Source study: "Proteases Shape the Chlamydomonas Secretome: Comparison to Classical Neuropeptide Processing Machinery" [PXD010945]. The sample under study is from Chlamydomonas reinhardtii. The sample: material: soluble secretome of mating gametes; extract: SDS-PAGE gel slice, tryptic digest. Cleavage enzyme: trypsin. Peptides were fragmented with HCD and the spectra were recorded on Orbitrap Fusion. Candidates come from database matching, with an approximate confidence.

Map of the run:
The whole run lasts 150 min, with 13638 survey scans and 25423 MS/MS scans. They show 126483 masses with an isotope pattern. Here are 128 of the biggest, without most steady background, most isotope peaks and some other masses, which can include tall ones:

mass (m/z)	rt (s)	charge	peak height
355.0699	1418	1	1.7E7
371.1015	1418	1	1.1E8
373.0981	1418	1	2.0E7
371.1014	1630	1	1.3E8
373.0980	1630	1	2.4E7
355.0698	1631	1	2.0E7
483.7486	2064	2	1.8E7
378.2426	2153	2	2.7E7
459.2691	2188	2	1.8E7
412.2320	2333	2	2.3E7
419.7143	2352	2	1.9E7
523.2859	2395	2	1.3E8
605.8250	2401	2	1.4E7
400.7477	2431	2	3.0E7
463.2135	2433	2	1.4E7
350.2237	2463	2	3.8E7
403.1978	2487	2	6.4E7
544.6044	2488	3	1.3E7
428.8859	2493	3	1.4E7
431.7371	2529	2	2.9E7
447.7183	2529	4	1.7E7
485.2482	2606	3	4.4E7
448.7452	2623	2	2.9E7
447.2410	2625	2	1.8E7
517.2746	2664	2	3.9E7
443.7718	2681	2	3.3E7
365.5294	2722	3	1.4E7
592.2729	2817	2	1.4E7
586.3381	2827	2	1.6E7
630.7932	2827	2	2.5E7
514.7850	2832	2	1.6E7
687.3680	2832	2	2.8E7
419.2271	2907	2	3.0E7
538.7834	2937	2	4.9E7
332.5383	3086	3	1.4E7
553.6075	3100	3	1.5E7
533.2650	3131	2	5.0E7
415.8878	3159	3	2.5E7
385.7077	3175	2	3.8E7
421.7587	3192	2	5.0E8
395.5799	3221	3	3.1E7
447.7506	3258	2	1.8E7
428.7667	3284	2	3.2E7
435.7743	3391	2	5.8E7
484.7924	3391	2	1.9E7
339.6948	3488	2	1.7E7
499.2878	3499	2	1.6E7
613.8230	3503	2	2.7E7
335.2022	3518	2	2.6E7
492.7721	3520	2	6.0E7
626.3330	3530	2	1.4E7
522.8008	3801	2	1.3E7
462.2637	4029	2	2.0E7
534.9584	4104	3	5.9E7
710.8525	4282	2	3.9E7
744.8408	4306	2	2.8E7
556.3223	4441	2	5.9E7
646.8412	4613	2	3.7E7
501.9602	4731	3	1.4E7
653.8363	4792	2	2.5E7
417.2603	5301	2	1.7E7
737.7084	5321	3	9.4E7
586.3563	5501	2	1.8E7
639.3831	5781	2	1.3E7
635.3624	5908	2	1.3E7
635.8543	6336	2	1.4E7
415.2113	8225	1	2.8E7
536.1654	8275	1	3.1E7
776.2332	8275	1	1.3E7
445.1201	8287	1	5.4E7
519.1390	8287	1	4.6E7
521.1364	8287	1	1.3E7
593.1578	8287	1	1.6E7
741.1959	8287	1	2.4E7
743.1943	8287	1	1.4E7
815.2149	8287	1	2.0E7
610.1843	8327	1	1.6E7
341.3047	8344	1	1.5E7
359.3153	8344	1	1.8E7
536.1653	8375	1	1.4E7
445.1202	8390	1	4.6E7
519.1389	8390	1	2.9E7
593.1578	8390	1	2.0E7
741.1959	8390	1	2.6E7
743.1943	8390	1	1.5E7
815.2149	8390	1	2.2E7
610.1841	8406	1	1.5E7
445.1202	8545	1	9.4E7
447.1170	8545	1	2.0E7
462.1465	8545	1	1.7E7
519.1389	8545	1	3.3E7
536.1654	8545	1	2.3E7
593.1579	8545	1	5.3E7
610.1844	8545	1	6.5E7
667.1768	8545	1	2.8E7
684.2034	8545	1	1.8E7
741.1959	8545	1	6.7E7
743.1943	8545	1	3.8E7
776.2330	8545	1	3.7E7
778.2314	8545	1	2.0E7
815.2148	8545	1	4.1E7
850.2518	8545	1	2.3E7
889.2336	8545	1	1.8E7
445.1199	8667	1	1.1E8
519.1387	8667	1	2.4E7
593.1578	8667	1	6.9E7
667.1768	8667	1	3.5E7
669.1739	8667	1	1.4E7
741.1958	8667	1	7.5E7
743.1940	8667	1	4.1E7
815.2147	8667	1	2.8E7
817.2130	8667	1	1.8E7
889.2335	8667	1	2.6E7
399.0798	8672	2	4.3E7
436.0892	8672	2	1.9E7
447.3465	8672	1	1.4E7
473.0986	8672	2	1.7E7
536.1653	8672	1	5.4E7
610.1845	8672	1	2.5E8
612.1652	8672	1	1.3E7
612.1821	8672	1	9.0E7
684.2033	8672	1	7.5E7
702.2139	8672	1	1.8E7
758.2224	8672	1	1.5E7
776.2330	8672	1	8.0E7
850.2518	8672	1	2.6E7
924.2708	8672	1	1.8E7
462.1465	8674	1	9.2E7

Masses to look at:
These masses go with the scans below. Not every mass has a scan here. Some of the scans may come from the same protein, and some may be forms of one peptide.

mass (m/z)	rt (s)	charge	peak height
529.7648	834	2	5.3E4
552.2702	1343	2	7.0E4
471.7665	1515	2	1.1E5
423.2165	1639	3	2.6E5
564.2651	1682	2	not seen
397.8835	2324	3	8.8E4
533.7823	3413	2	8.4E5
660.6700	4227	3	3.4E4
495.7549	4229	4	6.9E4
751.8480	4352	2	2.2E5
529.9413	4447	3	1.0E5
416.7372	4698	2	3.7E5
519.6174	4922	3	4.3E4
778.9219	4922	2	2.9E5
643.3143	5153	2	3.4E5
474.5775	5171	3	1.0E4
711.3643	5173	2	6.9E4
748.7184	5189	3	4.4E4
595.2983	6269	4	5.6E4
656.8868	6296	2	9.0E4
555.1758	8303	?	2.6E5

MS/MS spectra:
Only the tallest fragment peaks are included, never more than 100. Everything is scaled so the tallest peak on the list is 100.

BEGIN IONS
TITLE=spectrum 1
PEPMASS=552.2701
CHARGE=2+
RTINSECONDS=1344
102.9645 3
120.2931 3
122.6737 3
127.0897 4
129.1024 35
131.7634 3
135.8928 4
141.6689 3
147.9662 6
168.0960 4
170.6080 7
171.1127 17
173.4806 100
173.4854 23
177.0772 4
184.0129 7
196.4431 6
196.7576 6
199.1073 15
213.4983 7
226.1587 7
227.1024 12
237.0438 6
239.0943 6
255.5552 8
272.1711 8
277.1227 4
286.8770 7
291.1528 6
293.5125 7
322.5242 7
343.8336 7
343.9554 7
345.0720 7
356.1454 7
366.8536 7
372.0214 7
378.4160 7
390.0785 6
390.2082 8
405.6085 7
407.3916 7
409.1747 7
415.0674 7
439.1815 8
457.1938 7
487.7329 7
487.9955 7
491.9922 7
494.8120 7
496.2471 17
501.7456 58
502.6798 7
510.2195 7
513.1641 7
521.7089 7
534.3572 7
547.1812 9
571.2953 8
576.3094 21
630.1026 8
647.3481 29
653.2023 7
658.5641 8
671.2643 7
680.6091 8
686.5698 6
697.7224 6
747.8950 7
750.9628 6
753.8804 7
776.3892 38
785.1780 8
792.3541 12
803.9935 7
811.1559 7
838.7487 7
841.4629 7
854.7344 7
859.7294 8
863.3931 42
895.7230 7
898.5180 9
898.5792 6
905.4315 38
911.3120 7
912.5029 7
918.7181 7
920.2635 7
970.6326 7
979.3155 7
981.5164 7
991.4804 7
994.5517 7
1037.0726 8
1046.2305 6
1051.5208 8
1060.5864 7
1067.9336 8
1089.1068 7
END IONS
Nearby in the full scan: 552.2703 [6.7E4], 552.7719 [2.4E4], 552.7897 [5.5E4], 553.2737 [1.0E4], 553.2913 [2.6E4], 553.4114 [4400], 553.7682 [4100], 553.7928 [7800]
Sequence: TPEEASVNTR, probability 99%
Protein: Peptidase M11 gametolysin domain-containing protein (CHLRE_03g144564v5, A8J363)
Peaks accounted for: 171.1127 = a2+; 199.1073 = b2+; 356.1454 = internal-PEE; 390.2082 = y3+; 439.1815 = b4-H2O+; 457.1938 = b4+; 501.7456 = y9++; 510.2195 = b5-H2O+; 576.3094 = y5+; 647.3481 = y6+; 776.3892 = y7+; 905.4315 = y8+

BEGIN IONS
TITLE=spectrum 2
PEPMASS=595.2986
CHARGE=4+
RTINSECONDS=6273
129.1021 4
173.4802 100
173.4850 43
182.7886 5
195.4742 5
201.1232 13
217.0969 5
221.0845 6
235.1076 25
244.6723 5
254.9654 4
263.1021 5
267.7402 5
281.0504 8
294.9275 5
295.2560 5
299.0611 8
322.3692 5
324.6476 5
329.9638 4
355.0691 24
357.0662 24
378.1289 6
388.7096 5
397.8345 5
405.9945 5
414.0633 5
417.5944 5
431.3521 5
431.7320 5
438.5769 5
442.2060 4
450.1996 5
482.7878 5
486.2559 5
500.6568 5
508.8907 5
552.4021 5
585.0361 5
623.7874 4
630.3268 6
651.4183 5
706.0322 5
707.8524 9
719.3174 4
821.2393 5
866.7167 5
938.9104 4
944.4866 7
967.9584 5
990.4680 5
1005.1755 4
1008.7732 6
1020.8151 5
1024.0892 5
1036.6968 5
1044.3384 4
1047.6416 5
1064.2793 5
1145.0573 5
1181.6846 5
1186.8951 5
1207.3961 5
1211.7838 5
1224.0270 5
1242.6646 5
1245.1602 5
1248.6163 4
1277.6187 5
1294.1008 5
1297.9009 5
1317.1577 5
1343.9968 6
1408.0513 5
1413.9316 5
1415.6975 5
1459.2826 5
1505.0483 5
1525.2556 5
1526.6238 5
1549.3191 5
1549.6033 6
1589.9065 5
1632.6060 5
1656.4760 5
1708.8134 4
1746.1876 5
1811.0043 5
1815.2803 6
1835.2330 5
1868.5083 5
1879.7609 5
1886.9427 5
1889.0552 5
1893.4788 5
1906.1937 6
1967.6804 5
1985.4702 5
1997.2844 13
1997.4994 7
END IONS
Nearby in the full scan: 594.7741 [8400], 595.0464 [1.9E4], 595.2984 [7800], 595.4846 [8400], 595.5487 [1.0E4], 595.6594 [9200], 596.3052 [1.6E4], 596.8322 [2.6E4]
Sequence: unknown

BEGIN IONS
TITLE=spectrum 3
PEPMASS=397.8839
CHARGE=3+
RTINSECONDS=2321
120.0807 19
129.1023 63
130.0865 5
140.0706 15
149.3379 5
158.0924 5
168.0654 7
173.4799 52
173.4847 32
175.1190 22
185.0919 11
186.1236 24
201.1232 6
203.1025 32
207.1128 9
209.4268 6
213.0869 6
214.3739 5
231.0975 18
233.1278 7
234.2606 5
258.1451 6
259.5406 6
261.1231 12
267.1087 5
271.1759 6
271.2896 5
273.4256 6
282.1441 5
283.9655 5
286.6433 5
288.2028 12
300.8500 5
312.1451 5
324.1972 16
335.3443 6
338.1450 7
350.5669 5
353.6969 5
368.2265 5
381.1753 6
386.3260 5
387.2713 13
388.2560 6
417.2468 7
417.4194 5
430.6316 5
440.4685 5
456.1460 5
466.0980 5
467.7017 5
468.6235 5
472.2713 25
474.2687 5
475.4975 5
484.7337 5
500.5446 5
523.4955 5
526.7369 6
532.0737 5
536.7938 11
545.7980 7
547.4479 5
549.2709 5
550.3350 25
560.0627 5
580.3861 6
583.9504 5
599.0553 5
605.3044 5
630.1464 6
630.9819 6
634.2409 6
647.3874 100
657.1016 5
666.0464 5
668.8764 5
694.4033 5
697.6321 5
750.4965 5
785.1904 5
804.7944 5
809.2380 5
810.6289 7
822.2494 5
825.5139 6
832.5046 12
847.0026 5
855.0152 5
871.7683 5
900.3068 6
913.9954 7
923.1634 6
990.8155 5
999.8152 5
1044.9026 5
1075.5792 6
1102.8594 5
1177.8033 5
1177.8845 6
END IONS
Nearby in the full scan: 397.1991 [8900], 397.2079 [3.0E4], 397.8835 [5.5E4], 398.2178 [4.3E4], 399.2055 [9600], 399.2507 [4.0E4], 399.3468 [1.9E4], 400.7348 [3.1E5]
Sequence: TEEGKPYVLR, probability 99%
Protein: Aspartate aminotransferase (CHLRE_09g387726v5, A8J129)
Peaks accounted for: 158.0924 = y1-NH3+; 175.1190 = y1+; 203.1025 = a2+; 213.0869 = b2-H2O+; 231.0975 = b2+; 271.1759 = y2-NH3+; 288.2028 = y2+; 324.1972 = y5++; 387.2713 = y3+; 472.2713 = y8-H2O++; 536.7938 = y9-H2O++; 545.7980 = y9++; 550.3350 = y4+; 647.3874 = y5+; 832.5046 = y7+

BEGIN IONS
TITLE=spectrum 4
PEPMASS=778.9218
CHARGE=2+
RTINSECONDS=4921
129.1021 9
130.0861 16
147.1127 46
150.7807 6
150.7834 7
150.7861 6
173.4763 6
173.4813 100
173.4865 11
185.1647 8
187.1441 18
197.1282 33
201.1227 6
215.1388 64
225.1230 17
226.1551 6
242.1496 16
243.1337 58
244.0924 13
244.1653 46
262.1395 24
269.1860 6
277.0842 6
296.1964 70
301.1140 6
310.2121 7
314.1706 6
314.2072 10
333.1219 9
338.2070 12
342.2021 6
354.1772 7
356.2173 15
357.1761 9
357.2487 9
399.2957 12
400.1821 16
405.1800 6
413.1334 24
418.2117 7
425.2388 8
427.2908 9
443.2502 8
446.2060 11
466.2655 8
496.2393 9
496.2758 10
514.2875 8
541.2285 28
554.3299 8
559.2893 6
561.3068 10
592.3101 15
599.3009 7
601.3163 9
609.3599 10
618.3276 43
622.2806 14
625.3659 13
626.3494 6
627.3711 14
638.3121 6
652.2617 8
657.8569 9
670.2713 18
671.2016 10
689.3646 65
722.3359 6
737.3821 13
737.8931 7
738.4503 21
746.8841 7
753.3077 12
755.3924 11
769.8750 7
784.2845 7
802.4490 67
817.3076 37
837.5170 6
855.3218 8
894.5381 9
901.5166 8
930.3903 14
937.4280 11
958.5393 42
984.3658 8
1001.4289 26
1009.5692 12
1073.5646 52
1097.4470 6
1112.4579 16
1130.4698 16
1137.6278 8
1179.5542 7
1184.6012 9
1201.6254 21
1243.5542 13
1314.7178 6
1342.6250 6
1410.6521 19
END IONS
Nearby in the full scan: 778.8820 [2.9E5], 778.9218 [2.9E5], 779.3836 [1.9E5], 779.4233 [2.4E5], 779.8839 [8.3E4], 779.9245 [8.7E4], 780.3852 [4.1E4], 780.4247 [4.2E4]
Sequence: ELIQDGVIAGGM[Oxidation]IPK, probability 99%
Protein: acetylglutamate kinase (CHLRE_01g015000v5, A8HPI1)
Peaks accounted for: 129.1021 = y1-H2O+; 130.0861 = y1-NH3+; 147.1127 = y1+; 215.1388 = a2+; 225.1230 = b2-H2O+; 226.1551 = y2-H2O+; 242.1496 = internal-IQ; 243.1337 = b2+; 244.0924 = internal-QD; 244.1653 = y2+; 301.1140 = internal-QDG; 333.1219 = internal-AGGM[Oxidation]; 338.2070 = b3-H2O+; 356.2173 = b3+; 357.1761 = internal-IQD; 357.2487 = y3+; 400.1821 = internal-QDGV; 466.2655 = b4-H2O+; 554.3299 = y6-CH4SO+; 561.3068 = y5+; 592.3101 = y12-H2O++; 599.3009 = b5+; 601.3163 = y12++; 618.3276 = y6+; 625.3659 = y7-CH4SO+; 638.3121 = b6-H2O+; 657.8569 = y13++; 689.3646 = y7+; 737.3821 = b7-H2O+; 738.4503 = y8-CH4SO+; 755.3924 = b7+; 802.4490 = y8+; 837.5170 = y9-CH4SO+; 894.5381 = y10-CH4SO+; 901.5166 = y9+; 958.5393 = y10+; 1009.5692 = y11-CH4SO+; 1073.5646 = y11+; 1137.6278 = y12-CH4SO+; 1184.6012 = y12-NH3+; 1201.6254 = y12+; 1314.7178 = y13+

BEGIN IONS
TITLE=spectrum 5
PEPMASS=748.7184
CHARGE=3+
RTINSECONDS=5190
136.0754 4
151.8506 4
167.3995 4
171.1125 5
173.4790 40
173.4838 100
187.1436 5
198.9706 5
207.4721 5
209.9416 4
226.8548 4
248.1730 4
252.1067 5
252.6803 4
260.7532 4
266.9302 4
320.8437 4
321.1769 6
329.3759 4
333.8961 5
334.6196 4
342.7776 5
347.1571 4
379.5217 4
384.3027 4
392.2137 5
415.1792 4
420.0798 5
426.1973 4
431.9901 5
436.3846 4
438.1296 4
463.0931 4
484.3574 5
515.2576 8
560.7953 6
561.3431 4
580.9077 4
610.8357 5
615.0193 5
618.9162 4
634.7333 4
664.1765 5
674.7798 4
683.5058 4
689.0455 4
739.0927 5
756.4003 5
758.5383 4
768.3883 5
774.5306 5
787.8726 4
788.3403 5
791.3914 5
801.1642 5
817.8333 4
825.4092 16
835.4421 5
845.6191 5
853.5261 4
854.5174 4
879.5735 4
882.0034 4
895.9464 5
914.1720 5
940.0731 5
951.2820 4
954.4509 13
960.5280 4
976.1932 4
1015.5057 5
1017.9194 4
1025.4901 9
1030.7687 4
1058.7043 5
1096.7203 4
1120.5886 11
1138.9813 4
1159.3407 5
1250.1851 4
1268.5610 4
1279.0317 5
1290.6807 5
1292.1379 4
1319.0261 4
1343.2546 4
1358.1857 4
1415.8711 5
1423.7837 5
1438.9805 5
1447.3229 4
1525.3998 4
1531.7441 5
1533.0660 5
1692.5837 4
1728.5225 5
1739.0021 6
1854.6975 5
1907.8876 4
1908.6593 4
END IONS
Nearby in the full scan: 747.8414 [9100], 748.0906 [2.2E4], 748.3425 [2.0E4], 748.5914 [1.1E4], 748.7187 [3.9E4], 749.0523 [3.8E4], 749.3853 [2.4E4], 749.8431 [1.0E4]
Sequence: LTTLN[Deamidated]GKDYLVAEGYNVASSK, probability 80%
Protein: Radial spoke head protein 9 homolog (RSP9, Q27YU5), if the peptide is right
Peaks accounted for: 136.0754 = imm Y; 187.1436 = a2+; 321.1769 = y3+; 392.2137 = y4+; 560.7953 = b10++; 768.3883 = y7+; 825.4092 = y8+; 954.4509 = y9+; 1015.5057 = y19++; 1025.4901 = y10+; 1120.5886 = b10+

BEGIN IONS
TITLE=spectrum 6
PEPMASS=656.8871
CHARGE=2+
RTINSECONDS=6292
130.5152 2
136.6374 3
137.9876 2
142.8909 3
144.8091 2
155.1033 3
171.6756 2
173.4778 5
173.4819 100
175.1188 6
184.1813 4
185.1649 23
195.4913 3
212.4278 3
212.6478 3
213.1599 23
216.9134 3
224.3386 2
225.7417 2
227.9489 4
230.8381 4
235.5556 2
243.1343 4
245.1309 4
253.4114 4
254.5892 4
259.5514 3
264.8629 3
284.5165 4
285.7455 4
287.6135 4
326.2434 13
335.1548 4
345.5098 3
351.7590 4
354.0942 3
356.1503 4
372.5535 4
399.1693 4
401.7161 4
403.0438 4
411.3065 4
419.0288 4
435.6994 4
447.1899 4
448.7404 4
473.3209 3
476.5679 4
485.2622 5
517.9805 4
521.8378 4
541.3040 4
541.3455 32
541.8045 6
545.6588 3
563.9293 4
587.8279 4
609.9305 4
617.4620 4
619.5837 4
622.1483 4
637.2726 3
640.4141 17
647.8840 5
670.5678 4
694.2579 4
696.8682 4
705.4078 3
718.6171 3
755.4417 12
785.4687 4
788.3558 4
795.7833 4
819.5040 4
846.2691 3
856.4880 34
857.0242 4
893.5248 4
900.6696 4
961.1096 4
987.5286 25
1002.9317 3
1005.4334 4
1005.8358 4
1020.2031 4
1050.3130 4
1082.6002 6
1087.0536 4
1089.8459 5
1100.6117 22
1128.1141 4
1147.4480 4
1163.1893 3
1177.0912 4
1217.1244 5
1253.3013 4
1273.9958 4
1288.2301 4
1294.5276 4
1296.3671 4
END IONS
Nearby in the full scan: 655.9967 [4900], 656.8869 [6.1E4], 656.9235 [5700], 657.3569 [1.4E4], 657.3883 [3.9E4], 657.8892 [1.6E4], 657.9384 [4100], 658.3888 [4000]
Sequence: LVLMTDVPGVLR, probability 99%
Protein: acetylglutamate kinase (CHLRE_01g015000v5, A8HPI1)
Peaks accounted for: 175.1188 = y1+; 185.1649 = a2+; 213.1599 = b2+; 326.2434 = b3+; 447.1899 = internal-MTDV; 485.2622 = y9-H2O++; 541.3455 = y5+; 541.8045 = y10-H2O++; 640.4141 = y6+; 647.8840 = precursor-H2O++; 755.4417 = y7+; 856.4880 = y8+; 987.5286 = y9+; 1082.6002 = y10-H2O+; 1100.6117 = y10+

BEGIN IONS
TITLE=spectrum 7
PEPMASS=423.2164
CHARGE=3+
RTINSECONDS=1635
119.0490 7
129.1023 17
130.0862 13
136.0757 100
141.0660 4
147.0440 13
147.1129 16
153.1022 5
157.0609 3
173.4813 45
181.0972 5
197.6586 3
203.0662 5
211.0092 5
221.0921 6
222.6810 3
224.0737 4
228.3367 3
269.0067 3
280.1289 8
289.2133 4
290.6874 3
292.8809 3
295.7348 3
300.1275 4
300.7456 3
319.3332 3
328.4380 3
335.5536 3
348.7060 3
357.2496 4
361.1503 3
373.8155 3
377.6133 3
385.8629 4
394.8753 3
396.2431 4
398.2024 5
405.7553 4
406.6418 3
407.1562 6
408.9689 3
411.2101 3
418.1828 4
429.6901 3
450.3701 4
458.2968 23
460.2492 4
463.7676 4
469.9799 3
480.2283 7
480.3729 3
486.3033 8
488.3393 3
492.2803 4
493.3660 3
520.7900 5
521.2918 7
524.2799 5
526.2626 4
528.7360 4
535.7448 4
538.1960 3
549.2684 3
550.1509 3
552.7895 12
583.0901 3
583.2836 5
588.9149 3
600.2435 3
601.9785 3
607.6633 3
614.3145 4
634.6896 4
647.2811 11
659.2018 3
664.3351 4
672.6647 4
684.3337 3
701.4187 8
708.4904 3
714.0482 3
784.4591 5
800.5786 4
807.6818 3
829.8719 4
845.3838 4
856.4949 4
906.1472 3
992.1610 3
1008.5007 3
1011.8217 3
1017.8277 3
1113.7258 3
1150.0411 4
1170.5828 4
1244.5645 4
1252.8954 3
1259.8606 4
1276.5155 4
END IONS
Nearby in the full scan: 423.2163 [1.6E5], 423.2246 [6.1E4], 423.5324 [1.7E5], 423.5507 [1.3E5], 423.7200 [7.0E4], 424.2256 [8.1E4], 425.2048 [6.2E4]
Sequence: YGGAAM[Oxidation]KDPTLK, probability 99%
Protein: acetylglutamate kinase (CHLRE_01g015000v5, A8HPI1)
Peaks accounted for: 129.1023 = y1-H2O+; 130.0862 = y1-NH3+; 136.0757 = imm Y; 147.1129 = y1+; 221.0921 = b2+; 458.2968 = y4+; 460.2492 = y8++; 492.2803 = y10-CH4SO++; 520.7900 = y11-CH4SO++; 524.2799 = y10++; 552.7895 = y11++; 701.4187 = y6+; 784.4591 = y7-CH4SO+

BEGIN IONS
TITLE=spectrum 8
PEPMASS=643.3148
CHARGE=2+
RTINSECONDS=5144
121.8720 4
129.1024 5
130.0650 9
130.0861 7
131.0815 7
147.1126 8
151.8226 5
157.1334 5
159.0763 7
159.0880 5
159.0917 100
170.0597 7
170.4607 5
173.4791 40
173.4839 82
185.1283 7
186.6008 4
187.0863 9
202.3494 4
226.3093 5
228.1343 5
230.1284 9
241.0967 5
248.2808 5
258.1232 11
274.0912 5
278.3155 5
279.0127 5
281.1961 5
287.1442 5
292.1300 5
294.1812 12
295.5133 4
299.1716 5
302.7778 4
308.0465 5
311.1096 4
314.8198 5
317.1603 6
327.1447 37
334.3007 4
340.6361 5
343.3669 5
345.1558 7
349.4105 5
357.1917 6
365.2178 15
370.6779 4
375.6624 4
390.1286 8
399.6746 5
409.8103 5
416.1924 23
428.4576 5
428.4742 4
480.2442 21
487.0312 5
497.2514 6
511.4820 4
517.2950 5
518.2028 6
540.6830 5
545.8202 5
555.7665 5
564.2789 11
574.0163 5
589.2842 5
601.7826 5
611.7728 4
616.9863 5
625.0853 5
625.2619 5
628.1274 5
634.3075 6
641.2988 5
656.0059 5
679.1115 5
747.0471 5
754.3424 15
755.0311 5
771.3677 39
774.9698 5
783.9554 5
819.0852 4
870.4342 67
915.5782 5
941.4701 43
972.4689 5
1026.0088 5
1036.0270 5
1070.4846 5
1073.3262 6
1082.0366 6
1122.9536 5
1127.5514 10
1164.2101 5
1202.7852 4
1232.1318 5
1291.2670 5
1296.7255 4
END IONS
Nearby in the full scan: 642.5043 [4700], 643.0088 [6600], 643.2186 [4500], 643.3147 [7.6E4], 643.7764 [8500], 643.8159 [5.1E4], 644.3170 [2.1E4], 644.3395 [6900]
Sequence: GTWAVQYDAFK, probability 99%
Protein: Radial spoke head protein 9 homolog (RSP9, Q27YU5)
Peaks accounted for: 129.1024 = y1-H2O+; 130.0861 = y1-NH3+; 131.0815 = a2+; 147.1126 = y1+; 159.0763 = b2+; 159.0917 = imm W; 228.1343 = internal-VQ; 230.1284 = internal-WA-CO; 258.1232 = internal-WA; 292.1300 = internal-QY; 294.1812 = y2+; 299.1716 = internal-AVQ; 317.1603 = a3+; 327.1447 = b3-H2O+; 345.1558 = b3+; 357.1917 = internal-WAV; 365.2178 = y3+; 416.1924 = b4+; 480.2442 = y4+; 497.2514 = b5-H2O+; 555.7665 = y9-NH3++; 564.2789 = y9++; 634.3075 = precursor-H2O++; 754.3424 = y6-NH3+; 771.3677 = y6+; 870.4342 = y7+; 941.4701 = y8+; 1127.5514 = y9+

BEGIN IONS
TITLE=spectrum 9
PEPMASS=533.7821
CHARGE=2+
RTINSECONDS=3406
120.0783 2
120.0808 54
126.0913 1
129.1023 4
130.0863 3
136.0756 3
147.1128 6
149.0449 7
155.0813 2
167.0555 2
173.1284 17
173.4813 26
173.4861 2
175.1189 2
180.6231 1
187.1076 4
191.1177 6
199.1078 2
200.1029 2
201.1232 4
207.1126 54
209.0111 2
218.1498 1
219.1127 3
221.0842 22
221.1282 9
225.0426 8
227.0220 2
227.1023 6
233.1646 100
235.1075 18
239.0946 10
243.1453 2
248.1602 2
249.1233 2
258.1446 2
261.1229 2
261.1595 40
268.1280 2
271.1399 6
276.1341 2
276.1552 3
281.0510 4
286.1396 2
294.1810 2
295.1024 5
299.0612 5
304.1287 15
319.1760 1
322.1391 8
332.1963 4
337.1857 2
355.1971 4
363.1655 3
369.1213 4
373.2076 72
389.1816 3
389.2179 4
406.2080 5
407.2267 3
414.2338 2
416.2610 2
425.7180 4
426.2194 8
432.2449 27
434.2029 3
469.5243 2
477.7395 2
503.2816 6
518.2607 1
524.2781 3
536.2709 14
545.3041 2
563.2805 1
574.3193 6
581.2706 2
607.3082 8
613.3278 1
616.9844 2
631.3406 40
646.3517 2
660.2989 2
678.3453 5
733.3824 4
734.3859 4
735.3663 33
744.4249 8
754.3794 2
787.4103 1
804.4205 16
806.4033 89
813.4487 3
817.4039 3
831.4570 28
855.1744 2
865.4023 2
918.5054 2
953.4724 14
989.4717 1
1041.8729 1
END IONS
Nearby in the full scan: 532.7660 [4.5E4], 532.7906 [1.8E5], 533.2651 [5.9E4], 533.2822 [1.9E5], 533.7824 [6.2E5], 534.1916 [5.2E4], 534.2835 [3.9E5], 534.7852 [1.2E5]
Sequence: LFAGAAYPEK, probability 99%
Protein: Radial spoke head protein 9 homolog (RSP9, Q27YU5)
Peaks accounted for: 120.0808 = imm F; 129.1023 = y1-H2O+; 130.0863 = y1-NH3+; 136.0756 = imm Y; 147.1128 = y1+; 191.1177 = internal-FA-CO; 199.1078 = internal-PE-CO; 200.1029 = internal-AGA; 207.1126 = internal-AY-CO; 219.1127 = internal-FA; 227.1023 = internal-PE; 233.1646 = a2+; 235.1075 = internal-AY; 258.1446 = y2-H2O+; 261.1229 = internal-YP; 261.1595 = b2+; 271.1399 = internal-AGAA; 276.1341 = internal-FAG; 276.1552 = y2+; 332.1963 = b3+; 355.1971 = y3-H2O+; 363.1655 = internal-GAAY; 373.2076 = y3+; 389.2179 = b4+; 518.2607 = y4-H2O+; 536.2709 = y4+; 607.3082 = y5+; 678.3453 = y6+; 735.3663 = y7+; 806.4033 = y8+; 953.4724 = y9+
Another precursor seems to contribute: FLASTEQLR (2+), giving 175.1189 = y1+; 416.2610 = y3+; 545.3041 = y4+; 646.3517 = y5+; 733.3824 = y6+; 804.4205 = y7+

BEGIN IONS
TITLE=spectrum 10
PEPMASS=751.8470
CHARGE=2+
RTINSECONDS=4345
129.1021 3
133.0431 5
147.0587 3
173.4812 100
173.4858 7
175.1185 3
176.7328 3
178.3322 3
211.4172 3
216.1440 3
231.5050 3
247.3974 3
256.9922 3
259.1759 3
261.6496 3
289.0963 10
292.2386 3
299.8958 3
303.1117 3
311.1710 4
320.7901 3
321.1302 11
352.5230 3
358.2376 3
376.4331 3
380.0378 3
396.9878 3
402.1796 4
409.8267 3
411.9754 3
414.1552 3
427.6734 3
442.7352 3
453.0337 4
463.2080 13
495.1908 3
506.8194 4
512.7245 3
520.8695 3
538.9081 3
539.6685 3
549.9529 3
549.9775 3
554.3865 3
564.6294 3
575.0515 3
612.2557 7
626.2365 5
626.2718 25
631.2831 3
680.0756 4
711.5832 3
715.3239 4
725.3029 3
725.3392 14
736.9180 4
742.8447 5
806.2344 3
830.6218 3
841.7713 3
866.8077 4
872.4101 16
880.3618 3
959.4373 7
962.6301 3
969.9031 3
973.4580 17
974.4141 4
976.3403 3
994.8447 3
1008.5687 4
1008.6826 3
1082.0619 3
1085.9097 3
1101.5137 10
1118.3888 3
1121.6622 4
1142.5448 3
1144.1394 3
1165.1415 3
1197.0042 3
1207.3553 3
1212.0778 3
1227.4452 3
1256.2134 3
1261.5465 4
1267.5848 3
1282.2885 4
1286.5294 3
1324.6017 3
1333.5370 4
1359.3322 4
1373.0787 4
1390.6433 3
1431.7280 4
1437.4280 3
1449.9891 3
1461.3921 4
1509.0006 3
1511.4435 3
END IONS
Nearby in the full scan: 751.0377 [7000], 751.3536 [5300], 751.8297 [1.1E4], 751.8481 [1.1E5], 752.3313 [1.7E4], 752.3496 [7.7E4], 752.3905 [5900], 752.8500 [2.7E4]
Sequence: unidentified

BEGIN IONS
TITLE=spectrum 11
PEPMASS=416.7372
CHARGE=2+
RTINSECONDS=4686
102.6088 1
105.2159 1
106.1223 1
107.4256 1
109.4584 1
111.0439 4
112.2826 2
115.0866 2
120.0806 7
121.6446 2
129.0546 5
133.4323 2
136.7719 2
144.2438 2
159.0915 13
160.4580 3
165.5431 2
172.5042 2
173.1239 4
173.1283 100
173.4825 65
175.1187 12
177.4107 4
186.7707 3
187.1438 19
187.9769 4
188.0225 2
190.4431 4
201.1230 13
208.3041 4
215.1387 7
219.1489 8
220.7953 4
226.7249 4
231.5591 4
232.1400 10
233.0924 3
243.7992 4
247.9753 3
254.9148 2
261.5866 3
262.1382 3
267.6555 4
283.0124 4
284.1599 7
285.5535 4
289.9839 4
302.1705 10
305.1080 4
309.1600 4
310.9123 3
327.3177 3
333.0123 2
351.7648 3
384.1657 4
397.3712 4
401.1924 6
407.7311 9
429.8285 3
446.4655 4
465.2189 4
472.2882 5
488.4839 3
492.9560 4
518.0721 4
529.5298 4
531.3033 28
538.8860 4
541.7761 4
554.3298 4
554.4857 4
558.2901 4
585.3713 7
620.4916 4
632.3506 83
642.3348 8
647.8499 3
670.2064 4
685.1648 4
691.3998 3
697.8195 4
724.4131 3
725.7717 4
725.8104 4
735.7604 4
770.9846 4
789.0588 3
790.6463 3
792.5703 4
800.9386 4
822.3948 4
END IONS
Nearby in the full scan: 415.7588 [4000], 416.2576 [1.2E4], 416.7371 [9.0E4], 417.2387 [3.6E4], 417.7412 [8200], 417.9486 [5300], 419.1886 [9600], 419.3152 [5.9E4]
Sequence: unidentified

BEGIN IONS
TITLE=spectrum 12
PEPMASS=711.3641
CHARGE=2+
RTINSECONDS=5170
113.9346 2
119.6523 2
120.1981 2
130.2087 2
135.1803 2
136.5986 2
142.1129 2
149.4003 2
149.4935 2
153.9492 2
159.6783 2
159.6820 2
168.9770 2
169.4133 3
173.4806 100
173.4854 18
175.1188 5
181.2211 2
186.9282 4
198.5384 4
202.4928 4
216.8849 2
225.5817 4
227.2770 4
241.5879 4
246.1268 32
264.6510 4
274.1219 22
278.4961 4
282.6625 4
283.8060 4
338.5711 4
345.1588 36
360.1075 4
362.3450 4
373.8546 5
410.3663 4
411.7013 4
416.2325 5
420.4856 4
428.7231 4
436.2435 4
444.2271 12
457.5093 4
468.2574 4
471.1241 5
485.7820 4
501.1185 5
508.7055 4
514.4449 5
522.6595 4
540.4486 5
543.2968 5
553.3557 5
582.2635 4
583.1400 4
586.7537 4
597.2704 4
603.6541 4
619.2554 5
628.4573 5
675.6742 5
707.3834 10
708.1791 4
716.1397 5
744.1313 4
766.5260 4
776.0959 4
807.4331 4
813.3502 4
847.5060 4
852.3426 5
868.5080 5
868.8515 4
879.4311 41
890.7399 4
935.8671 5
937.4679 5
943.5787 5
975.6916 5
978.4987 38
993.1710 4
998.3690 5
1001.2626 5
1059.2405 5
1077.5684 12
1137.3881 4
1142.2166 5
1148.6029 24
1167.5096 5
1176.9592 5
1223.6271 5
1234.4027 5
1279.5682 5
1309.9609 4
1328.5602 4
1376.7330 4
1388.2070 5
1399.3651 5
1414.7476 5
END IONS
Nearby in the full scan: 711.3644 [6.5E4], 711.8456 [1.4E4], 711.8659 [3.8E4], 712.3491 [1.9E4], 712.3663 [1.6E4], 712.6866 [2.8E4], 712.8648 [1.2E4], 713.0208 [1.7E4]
Sequence: C[Carbamidomethyl]LAVVGDGFNTIR, probability 99%
Protein: Ribosome-recycling factor, chloroplastic (CHLRE_03g156050v5, A0A2K3DW10)
Peaks accounted for: 175.1188 = y1+; 246.1268 = a2+; 274.1219 = b2+; 345.1588 = b3+; 416.2325 = a4+; 444.2271 = b4+; 543.2968 = b5+; 707.3834 = y6+; 879.4311 = y8+; 978.4987 = y9+; 1077.5684 = y10+; 1148.6029 = y11+

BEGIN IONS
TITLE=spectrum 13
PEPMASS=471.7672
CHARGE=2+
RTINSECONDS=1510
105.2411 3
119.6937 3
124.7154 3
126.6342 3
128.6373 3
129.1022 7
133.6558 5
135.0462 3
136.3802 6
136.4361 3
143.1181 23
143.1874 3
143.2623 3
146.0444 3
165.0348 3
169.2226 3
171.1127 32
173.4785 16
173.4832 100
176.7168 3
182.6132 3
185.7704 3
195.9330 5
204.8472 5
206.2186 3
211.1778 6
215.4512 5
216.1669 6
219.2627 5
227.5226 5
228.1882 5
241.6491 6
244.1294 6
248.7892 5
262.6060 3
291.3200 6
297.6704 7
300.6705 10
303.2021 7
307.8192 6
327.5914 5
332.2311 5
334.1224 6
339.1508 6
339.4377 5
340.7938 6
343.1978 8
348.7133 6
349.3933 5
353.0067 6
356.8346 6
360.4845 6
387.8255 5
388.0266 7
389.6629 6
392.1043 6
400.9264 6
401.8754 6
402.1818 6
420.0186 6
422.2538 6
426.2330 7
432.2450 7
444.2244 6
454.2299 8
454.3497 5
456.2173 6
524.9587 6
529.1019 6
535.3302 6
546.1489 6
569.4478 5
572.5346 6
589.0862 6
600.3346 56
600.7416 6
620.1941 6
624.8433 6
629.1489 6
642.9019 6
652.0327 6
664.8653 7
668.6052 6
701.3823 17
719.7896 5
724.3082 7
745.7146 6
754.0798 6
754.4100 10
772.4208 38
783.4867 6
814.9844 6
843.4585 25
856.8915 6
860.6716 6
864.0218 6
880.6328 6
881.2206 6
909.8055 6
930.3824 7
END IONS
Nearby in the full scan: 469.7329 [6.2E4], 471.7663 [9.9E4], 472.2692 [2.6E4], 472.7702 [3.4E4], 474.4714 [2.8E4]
Sequence: VAATPAEGVK, probability 99%
Protein: anthranilate phosphoribosyltransferase (CHLRE_10g429150v5, A0A2K3D9S0)
Peaks accounted for: 129.1022 = y1-H2O+; 143.1181 = a2+; 171.1127 = b2+; 244.1294 = internal-AAT; 300.6705 = y6++; 303.2021 = y3+; 343.1978 = b4+; 432.2450 = y4+; 454.2299 = internal-PAEGV; 600.3346 = y6+; 701.3823 = y7+; 754.4100 = y8-H2O+; 772.4208 = y8+; 843.4585 = y9+

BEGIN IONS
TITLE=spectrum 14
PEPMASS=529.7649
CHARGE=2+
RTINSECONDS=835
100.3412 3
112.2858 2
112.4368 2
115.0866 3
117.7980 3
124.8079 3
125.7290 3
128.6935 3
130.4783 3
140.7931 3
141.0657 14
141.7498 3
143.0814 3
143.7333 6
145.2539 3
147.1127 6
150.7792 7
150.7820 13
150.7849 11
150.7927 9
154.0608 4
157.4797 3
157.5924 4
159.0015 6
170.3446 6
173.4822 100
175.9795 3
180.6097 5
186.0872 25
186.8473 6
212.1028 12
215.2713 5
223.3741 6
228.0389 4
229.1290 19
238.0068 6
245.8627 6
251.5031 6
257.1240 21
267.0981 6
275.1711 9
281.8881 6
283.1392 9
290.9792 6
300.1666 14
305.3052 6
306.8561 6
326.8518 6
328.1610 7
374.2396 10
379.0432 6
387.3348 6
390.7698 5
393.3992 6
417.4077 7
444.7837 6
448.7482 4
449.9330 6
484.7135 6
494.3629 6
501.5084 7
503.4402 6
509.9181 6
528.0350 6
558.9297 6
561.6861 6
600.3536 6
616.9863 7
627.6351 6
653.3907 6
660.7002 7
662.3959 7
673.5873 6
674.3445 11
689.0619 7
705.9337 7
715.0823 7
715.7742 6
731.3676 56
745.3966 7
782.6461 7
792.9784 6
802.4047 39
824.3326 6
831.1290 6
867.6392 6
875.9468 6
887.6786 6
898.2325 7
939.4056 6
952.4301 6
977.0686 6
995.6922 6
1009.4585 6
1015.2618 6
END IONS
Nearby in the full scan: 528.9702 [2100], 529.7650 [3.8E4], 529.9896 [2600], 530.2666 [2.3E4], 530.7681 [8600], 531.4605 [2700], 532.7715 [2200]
Sequence: GGAAAGGGADVQK, probability 99%
Protein: Ribosome-recycling factor, chloroplastic (CHLRE_03g156050v5, A0A2K3DW10)
Peaks accounted for: 147.1127 = y1+; 186.0872 = b3+; 229.1290 = a4+; 257.1240 = b4+; 275.1711 = y2+; 300.1666 = a5+; 328.1610 = b5+; 374.2396 = y3+; 674.3445 = y7+; 731.3676 = y8+; 802.4047 = y9+

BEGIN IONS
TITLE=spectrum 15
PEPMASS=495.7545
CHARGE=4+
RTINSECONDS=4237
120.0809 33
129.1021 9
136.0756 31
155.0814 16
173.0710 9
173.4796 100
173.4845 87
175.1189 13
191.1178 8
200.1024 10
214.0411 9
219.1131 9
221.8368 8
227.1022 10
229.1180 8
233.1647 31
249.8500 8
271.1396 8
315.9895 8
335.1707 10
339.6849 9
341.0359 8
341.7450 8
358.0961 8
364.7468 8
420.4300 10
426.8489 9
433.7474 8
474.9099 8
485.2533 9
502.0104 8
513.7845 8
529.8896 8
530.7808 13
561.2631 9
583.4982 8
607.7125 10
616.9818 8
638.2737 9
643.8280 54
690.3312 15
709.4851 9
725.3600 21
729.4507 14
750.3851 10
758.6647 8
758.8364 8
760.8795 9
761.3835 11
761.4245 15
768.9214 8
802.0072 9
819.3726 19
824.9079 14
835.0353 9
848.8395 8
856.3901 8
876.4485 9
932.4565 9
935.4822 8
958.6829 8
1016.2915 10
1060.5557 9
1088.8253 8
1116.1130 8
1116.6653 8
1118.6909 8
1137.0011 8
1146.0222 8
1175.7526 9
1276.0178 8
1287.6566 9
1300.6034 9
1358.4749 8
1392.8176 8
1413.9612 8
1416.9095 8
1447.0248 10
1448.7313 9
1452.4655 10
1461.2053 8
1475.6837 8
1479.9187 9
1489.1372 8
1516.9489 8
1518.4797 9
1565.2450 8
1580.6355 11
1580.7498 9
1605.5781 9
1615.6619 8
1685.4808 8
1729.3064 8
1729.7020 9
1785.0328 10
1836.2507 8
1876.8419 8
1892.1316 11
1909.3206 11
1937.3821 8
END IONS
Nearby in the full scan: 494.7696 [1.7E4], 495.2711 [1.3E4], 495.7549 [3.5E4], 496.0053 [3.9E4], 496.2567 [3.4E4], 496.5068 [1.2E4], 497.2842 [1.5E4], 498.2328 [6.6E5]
Sequence: LFAGAAYPEKLESYQHR, probability 99%
Protein: Radial spoke head protein 9 homolog (RSP9, Q27YU5)
Peaks accounted for: 120.0809 = imm F; 136.0756 = imm Y; 175.1189 = y1+; 200.1024 = internal-AGA; 233.1647 = a2+; 271.1396 = internal-AGAA; 530.7808 = y8++; 643.8280 = y10++; 690.3312 = y5+; 725.3600 = y11++; 760.8795 = y12++; 761.3835 = y12++ M+1; 819.3726 = y6+; 824.9079 = y14++; 932.4565 = y7+; 1060.5557 = y8+

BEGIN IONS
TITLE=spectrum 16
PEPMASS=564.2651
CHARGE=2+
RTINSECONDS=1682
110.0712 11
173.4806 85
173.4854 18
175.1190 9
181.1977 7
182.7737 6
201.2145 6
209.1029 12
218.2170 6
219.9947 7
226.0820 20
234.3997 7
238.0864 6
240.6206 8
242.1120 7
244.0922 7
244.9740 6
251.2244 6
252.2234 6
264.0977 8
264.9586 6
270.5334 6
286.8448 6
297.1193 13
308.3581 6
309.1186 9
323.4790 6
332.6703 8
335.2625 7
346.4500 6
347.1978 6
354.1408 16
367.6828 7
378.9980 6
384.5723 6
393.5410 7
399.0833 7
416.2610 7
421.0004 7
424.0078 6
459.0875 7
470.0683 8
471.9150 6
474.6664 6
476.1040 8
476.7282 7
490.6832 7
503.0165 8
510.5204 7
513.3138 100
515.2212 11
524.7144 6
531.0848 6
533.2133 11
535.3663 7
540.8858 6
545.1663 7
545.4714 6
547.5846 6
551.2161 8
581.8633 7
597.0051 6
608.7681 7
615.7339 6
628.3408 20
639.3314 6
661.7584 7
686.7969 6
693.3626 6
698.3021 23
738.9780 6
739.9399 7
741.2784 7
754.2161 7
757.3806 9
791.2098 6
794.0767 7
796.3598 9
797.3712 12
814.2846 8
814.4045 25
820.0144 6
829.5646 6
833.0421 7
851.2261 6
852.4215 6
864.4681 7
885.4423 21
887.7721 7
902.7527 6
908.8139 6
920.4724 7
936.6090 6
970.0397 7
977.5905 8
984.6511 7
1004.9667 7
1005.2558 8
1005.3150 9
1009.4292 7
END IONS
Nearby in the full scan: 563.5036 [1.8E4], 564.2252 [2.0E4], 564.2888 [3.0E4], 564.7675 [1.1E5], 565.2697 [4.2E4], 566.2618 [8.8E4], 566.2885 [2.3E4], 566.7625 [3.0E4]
Sequence: not identified
A peptide near this m/z would explain some peaks: ENAGEDPGLAR (2+), giving 175.1190 = y1+; 244.0922 = b2+; 416.2610 = y4+; 513.3138 = y5+; 628.3408 = y6+; 757.3806 = y7+; 814.4045 = y8+; 885.4423 = y9+

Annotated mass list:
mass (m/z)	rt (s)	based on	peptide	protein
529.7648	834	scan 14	GGAAAGGGADVQK	Ribosome-recycling factor, chloroplastic (A0A2K3DW10)
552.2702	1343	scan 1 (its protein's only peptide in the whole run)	TPEEASVNTR	Peptidase M11 gametolysin domain-containing protein (A8J363) (rests on one peptide)
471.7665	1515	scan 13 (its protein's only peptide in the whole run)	VAATPAEGVK	anthranilate phosphoribosyltransferase (A0A2K3D9S0) (rests on one peptide)
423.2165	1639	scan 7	YGGAAM[Oxidation]KDPTLK	acetylglutamate kinase (A8HPI1)
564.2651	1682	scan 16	unknown	-
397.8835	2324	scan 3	TEEGKPYVLR	Aspartate aminotransferase (A8J129)
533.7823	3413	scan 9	LFAGAAYPEK	RSP9
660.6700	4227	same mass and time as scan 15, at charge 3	LFAGAAYPEKLESYQHR	RSP9
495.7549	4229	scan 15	LFAGAAYPEKLESYQHR	RSP9
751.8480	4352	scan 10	unknown	-
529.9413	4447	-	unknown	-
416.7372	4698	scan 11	unknown	-
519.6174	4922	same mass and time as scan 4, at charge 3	ELIQDGVIAGGM[Oxidation]IPK	acetylglutamate kinase (A8HPI1)
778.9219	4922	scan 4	ELIQDGVIAGGM[Oxidation]IPK	acetylglutamate kinase (A8HPI1)
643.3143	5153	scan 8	GTWAVQYDAFK	RSP9
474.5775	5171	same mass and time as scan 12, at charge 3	C[Carbamidomethyl]LAVVGDGFNTIR	Ribosome-recycling factor, chloroplastic (A0A2K3DW10)
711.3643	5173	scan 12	C[Carbamidomethyl]LAVVGDGFNTIR	Ribosome-recycling factor, chloroplastic (A0A2K3DW10)
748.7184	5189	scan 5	LTTLN[Deamidated]GKDYLVAEGYNVASSK (uncertain)	RSP9, if the peptide is right
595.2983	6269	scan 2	unknown	-
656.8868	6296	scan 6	LVLMTDVPGVLR	acetylglutamate kinase (A8HPI1)
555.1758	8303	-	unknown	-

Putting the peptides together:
- Scans 4, 6 and 7: 3 peptides of acetylglutamate kinase (CHLRE_01g015000v5, A8HPI1). These scans cover residues 86-97, 254-265 and 284-298 of its 340 residues.
- Scans 8, 9 and 15: 3 peptides of Radial spoke head protein 9 homolog (RSP9, Q27YU5). These scans cover residues 185-201 and 217-227 of its 269 residues. Scan 5 may belong here too.
- Scans 12 and 14: 2 peptides of Ribosome-recycling factor, chloroplastic (CHLRE_03g156050v5, A0A2K3DW10). These scans cover residues 76-88 and 104-116 of its 269 residues.